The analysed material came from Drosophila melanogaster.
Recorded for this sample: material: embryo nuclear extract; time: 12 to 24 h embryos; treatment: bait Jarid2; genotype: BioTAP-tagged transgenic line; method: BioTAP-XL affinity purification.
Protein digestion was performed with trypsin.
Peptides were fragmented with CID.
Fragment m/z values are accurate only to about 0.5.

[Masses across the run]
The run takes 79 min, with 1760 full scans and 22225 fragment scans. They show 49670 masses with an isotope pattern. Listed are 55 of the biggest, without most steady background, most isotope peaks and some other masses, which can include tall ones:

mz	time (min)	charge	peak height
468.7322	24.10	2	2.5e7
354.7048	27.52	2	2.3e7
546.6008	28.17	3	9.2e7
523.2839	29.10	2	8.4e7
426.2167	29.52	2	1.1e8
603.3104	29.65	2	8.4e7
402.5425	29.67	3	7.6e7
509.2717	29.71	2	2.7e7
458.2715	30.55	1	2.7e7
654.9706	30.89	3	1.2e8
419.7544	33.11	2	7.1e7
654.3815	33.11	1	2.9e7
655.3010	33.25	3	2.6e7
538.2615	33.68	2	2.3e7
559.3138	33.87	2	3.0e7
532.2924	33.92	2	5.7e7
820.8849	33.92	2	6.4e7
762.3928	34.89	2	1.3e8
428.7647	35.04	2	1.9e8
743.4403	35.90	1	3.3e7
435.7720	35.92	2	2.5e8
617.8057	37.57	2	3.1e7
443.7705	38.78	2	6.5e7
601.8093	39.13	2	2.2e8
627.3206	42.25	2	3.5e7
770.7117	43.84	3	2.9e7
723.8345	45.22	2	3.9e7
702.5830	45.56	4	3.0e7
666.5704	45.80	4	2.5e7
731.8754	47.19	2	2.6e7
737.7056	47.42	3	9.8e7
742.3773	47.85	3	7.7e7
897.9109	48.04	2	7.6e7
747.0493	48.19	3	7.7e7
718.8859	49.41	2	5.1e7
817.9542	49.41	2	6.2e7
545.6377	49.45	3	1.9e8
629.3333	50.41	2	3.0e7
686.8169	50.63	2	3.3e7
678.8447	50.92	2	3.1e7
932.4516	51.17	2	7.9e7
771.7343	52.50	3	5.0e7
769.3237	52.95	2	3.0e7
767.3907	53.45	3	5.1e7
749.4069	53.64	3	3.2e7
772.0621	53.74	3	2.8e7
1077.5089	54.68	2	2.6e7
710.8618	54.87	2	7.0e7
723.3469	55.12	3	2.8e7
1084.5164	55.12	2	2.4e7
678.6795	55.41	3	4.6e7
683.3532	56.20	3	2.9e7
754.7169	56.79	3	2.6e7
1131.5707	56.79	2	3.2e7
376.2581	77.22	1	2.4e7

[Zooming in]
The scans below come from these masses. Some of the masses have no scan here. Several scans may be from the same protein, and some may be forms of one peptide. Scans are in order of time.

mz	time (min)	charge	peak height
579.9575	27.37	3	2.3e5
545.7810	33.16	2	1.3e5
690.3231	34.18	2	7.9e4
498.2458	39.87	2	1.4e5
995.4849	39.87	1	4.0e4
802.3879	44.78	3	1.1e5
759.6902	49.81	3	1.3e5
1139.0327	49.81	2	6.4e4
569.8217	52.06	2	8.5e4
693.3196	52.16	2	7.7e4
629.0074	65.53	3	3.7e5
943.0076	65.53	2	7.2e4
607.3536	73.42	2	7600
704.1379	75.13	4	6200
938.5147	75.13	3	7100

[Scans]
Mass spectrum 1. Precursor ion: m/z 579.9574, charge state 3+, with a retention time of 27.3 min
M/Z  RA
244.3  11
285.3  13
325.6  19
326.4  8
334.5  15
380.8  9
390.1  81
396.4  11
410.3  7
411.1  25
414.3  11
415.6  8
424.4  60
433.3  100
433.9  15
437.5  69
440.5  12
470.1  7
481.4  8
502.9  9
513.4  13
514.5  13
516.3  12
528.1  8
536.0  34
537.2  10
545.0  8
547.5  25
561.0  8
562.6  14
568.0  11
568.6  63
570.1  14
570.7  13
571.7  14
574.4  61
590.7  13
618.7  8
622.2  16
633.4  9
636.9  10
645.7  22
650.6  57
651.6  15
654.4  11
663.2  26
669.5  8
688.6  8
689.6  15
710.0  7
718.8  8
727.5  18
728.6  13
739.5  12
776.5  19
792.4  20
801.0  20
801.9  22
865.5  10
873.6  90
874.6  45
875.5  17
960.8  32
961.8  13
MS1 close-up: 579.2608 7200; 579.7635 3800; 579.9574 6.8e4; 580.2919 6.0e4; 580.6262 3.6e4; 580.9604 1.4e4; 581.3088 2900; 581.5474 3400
Match: HFEVHQSPSASTVSPK, probability 99%
Peak assignments: 433.3 b7++, 873.6 y9, 390.1 b6++, 437.5 y9++, 574.4 precursor-H2O+++, 650.6 b5, 874.6 y9 13C, 960.8 y10, 663.2 y13++, 801.0 y15++, 776.5 y8, 727.5 y14++, 689.6 y7, 651.6 b5 13C, 961.8 y10 13C, 513.4 b4, 285.3 b2, 396.4 b3-H2O, 244.3 y2, 414.3 b3, 865.5 b7, 618.7 y6, 545.0 y11++, 561.0 b10++, 718.8 y14-H2O++, 470.1 b13+++

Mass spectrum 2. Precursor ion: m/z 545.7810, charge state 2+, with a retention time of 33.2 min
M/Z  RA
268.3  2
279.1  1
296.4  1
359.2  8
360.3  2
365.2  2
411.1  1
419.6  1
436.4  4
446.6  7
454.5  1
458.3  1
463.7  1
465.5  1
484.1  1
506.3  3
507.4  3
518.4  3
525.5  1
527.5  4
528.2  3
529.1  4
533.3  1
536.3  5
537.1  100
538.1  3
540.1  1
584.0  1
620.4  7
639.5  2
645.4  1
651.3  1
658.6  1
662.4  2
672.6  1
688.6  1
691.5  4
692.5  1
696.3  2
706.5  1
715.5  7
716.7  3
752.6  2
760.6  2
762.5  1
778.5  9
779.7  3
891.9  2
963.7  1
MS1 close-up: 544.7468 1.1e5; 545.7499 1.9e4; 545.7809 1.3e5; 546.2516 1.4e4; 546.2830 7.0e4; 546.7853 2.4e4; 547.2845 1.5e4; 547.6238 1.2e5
Match: QAISANFPDK, probability 99%
Peak assignments: 537.1 precursor-H2O++, 778.5 y7, 359.2 y3, 715.5 b7-NH3, 620.4 y5, 691.5 y6, 506.3 y4, 716.7 b7-NH3 13C, 360.3 y3 13C, 692.5 y6 13C

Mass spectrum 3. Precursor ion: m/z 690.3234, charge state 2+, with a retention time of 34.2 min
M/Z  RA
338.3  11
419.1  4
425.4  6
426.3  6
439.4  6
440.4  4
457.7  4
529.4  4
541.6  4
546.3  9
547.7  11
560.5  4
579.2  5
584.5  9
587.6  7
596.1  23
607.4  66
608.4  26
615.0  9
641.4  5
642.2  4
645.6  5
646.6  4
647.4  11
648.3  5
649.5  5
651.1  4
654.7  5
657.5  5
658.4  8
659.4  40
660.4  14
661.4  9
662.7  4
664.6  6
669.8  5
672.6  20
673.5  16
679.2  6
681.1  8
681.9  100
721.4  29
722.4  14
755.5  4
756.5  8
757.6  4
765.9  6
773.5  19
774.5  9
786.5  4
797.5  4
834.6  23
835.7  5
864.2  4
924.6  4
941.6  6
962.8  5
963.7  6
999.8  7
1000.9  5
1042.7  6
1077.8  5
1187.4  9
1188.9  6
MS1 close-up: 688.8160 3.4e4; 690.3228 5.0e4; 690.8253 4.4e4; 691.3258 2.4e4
Match: (ac)-M(ox)NNQLNPATYR, probability 99%
Peak assignments: 607.4 y5, 659.4 b5, 721.4 y6, 608.4 y5 13C, 596.1 y10++, 834.6 y7, 773.5 b6, 660.4 b5 13C, 722.4 y6 13C, 338.3 y2, 546.3 b4, 774.5 b6 13C, 941.6 b8, 439.4 y3, 1042.7 b9, 835.7 y7 13C, 641.4 b5-H2O, 755.5 b6-H2O, 529.4 b4-NH3

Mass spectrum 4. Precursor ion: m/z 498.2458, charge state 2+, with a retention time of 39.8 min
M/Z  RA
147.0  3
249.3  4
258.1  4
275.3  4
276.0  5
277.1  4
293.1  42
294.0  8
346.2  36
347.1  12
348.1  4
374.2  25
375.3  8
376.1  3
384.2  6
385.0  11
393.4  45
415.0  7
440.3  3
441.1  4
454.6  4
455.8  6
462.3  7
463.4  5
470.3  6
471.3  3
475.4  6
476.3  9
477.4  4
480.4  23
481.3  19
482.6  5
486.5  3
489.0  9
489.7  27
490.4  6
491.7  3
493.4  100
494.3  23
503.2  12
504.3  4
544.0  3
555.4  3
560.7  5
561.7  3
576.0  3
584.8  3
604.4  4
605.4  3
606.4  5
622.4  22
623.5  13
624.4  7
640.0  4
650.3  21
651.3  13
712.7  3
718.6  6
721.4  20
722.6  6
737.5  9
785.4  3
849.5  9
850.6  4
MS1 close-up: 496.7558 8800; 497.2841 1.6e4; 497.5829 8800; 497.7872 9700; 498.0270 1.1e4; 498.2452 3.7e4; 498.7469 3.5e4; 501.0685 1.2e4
Match: (pyro)-QVYEFAQK, probability 99%
Peak assignments: 493.4 y4, 393.4 y6++, 346.2 a3 or y3, 374.2 b3, 494.3 y4 13C, 622.4 y5, 650.3 b5, 721.4 b6, 503.2 b4, 849.5 b7, 476.3 y4-NH3, 375.3 b3 13C, 722.6 b6 13C, 504.3 b4 13C, 850.6 b7 13C, 275.3 y2, 604.4 y5-H2O, 477.4 y4-NH3 13C, 785.4 y6

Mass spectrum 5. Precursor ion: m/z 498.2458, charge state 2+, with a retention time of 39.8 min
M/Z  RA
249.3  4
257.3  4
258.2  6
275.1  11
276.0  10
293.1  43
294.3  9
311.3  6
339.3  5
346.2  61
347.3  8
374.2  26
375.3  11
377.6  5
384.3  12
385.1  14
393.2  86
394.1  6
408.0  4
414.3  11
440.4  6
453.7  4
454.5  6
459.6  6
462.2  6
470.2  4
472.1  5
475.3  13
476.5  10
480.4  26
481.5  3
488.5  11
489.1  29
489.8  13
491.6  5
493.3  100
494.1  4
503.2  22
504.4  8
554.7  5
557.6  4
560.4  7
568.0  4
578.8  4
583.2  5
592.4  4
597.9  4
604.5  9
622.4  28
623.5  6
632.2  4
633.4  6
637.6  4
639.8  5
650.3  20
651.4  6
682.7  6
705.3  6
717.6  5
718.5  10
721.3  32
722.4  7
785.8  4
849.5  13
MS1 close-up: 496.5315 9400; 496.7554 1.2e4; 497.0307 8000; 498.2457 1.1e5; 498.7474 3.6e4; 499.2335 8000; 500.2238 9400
The same precursor as scan 4 and at about the same time. The peaks in common include scan 4's b4, b5, b6, b7, y2, y4, y5 and y6++.
Match: (pyro)-QVYEFAQK, probability 99%
Peak assignments: 493.3 y4, 393.2 y6++, 346.2 a3 or y3, 721.3 b6, 489.1 precursor-H2O++, 622.4 y5, 374.2 b3, 503.2 b4, 650.3 b5, 849.5 b7, 475.3 y4-H2O or a4, 275.1 y2, 504.4 b4 13C, 722.4 b6 13C, 651.4 b5 13C, 623.5 y5 13C, 633.4 b5-NH3, 258.2 y2-NH3, 257.3 y2-H2O, 632.2 b5-H2O, 494.1 y4 13C

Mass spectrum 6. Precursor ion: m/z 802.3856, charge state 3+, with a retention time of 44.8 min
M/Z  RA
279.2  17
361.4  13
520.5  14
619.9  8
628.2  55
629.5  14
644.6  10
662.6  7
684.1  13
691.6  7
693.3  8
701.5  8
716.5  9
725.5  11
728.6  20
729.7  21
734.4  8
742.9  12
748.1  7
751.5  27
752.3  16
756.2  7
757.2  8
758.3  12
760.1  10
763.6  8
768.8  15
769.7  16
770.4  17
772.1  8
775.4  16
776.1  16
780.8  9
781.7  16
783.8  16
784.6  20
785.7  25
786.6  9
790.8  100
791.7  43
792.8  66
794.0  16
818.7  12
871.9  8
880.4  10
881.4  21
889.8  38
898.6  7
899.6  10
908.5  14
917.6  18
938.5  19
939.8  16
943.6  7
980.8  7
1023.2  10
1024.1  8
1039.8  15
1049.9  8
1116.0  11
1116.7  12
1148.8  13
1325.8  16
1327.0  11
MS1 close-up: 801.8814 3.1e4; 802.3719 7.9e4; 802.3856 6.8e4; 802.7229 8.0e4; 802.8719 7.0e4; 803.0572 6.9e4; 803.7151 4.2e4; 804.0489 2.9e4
Match: KDLYANIVM(ox)SGGTTM(ox)YPGIADR, probability 90%
Peak assignments: 628.2 y6 or y12++, 889.8 b16++, 938.5 y8, 917.6 b8, 520.5 b4 or y9++, 361.4 y3, 684.1 b13++, 818.7 b7, 725.5 b14-H2O++, 1116.0 b21++, 880.4 b16-H2O++, 1023.2 b19++, 734.4 b14++, 662.6 y13-H2O++, 943.6 y18++

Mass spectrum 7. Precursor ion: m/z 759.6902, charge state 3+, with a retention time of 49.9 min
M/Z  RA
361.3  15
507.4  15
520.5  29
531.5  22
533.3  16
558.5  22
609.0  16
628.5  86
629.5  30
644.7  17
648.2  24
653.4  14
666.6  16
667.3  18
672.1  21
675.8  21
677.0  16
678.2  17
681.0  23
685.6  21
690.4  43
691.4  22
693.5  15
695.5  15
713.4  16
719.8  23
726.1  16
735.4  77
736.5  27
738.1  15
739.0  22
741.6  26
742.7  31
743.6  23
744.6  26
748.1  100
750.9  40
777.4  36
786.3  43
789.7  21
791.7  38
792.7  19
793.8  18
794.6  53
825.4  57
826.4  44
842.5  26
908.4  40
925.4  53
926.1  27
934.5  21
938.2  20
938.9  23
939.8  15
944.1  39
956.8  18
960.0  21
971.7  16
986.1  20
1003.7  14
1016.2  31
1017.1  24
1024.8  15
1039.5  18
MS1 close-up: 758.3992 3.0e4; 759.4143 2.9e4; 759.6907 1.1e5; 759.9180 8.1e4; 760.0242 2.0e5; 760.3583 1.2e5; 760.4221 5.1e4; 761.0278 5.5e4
Relative to scan 6, this peptide measures about 128.09 Da lighter. The peaks in common include scan 6's y3. Shifted by that mass, divided by the ion's charge: that scan's b7 to 690.4 (b6 here), b8 to 789.7 (b7 here), b16++ to 825.4 (b15++ here).
Match: DLYANIVM(ox)SGGTTM(ox)YPGIADR, probability 99%
Peak assignments: 628.5 y6, 825.4 b15++, 794.6 y15++, 690.4 b6, 908.4 y17++, 791.7 y7, 629.5 y6 13C, 520.5 y9++, 531.5 y5, 691.4 b6 13C, 789.7 b7, 792.7 y7 13C, 1039.5 y9, 361.3 y3

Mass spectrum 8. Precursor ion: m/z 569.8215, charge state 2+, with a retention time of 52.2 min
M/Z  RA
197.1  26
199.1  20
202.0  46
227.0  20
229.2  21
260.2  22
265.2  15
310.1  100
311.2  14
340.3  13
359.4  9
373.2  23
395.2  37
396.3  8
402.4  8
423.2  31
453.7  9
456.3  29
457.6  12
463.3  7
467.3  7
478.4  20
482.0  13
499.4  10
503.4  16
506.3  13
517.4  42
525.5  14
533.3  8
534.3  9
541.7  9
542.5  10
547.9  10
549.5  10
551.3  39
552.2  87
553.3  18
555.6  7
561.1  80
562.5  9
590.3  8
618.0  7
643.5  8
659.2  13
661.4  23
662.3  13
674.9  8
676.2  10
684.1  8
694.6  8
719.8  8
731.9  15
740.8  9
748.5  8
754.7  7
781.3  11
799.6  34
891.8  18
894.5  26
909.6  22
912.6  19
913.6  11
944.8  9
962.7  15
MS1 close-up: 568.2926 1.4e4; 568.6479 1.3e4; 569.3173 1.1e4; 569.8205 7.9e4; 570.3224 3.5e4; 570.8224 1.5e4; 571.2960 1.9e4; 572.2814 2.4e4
Match: LLIYSASTLAS, probability 99%
Peak assignments: 561.1 precursor-H2O++, 799.6 y8, 661.4 b6, 478.4 y5, 912.6 y9, 503.4 b4, 962.7 b9, 340.3 b3, 662.3 b6 13C, 913.6 y9 13C, 549.5 y6, 590.3 b5, 643.5 b6-H2O, 748.5 b7

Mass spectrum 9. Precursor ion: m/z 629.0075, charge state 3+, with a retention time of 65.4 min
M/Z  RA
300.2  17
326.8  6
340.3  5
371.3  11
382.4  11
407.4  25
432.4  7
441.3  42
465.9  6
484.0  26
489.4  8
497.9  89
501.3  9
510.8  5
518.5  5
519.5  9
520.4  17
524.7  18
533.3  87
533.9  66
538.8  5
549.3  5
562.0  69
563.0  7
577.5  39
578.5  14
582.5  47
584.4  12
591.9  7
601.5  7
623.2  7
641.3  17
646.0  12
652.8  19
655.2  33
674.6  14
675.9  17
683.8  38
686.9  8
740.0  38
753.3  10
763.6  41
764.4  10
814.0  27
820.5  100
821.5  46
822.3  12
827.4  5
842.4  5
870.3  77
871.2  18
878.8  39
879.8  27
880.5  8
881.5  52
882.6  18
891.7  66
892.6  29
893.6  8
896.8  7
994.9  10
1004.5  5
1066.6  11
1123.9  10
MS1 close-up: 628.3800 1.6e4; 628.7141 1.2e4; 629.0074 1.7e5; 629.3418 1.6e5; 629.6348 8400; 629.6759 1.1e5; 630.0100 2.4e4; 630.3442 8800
Match: HLLM(ox)APSDIAGWGIFLK, probability 99%
Peak assignments: 820.5 y7, 497.9 b9++, 533.3 b10++, 870.3 b16++, 562.0 b11++, 891.7 y8, 881.5 b8, 582.5 b5, 821.5 y7 13C, 441.3 b8++, 763.6 y6, 577.5 y5, 740.0 b14++, 683.8 b13++, 655.2 b12++, 892.6 y8 13C, 407.4 y3, 652.8 y12++, 882.6 b8 13C, 520.4 y4, 578.5 y5 13C, 674.6 b13-H2O++, 646.0 b12-H2O++, 382.4 y6++, 764.4 y6 13C, 623.2 precursor-H2O+++, 432.4 b8-H2O++, 340.3 b6++, 1004.5 y9

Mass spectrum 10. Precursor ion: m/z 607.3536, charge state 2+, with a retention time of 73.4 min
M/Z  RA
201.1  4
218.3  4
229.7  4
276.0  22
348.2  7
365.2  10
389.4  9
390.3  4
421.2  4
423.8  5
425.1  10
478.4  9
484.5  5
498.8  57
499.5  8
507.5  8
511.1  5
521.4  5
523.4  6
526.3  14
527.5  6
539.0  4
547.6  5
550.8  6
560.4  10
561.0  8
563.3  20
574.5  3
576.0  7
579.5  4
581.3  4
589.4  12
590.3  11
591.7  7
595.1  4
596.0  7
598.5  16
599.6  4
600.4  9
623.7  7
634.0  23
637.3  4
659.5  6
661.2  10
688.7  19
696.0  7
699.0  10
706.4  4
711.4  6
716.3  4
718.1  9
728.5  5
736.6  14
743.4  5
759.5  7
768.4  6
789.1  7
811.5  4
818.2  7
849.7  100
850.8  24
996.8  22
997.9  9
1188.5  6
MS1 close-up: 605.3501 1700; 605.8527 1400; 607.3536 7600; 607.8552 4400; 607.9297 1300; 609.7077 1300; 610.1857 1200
Match: LPFPAPIIFQA, probability 99%
Peak assignments: 849.7 b8, 850.8 b8 13C, 996.8 b9, 688.7 y6, 598.5 precursor-H2O++, 736.6 b7, 526.3 b5, 365.2 y3, 478.4 y4, 997.9 b9 13C, 759.5 y7, 591.7 y5, 527.5 b5 13C, 218.3 y2, 574.5 y5-NH3

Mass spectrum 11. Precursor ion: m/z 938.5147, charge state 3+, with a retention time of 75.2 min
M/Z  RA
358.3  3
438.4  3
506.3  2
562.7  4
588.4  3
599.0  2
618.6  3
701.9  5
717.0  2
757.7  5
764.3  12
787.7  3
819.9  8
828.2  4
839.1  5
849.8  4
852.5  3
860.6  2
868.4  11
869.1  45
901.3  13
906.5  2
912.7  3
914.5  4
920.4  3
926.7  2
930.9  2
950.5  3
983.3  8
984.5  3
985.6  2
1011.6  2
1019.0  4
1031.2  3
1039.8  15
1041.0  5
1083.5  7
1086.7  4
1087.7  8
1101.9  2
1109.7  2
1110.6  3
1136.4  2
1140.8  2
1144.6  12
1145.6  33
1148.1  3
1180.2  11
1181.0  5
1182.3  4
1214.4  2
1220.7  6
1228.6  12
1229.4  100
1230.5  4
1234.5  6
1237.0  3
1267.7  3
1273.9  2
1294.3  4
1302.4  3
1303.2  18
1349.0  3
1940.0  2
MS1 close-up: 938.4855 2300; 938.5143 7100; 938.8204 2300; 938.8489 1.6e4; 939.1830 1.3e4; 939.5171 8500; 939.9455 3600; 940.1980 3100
Match: LPFPAPIIFQAISANFPDKGTAQELK, probability 90%
Peak assignments: 1039.8 y19++, 901.3 y25+++ or y17-NH3++, 1228.6 y23++, 1144.6 y21++, 1180.2 y22++, 868.4 y24+++, 983.3 y18++, 1086.7 y10, 358.3 b3, 588.4 y5, 1302.4 y24++, 1940.0 b18

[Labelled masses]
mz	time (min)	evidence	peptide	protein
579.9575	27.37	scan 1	HFEVHQSPSASTVSPK	pzg
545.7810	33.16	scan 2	QAISANFPDK	E(z)
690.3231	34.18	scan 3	(ac)-M(ox)NNQLNPATYR	pzg
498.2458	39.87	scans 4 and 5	(pyro)-QVYEFAQK	E(z)
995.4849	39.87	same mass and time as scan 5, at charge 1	(pyro)-QVYEFAQK	E(z)
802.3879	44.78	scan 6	KDLYANIVM(ox)SGGTTM(ox)YPGIADR	Act87E (or a close relative)
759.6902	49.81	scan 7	DLYANIVM(ox)SGGTTM(ox)YPGIADR	Act87E (or a close relative)
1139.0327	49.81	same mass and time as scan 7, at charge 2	DLYANIVM(ox)SGGTTM(ox)YPGIADR	Act87E (or a close relative)
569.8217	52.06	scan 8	LLIYSASTLAS	-
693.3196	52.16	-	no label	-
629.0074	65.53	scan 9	HLLM(ox)APSDIAGWGIFLK	E(z)
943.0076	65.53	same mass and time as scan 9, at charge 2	HLLM(ox)APSDIAGWGIFLK	E(z)
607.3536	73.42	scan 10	LPFPAPIIFQA	E(z)
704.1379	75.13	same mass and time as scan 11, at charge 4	LPFPAPIIFQAISANFPDKGTAQELK	E(z)
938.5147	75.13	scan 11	LPFPAPIIFQAISANFPDKGTAQELK	E(z)

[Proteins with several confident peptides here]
- Scans 1 and 3: 2 peptides of LD15904p (pzg, Q9VP57). These scans cover residues 1-11 and 433-448 of its 996 residues.
- Scans 2, 4, 5, 9, 10 and 11: 5 peptides of Histone-lysine N-methyltransferase E(z) (E(z), P42124). These scans cover residues 258-283, 480-487 and 627-643 of its 760 residues.
- Scans 6 and 7: 2 peptides of Actin-87E (Act87E, P10981). These scans cover residues 292-313 of its 376 residues. Each could also come from a close relative.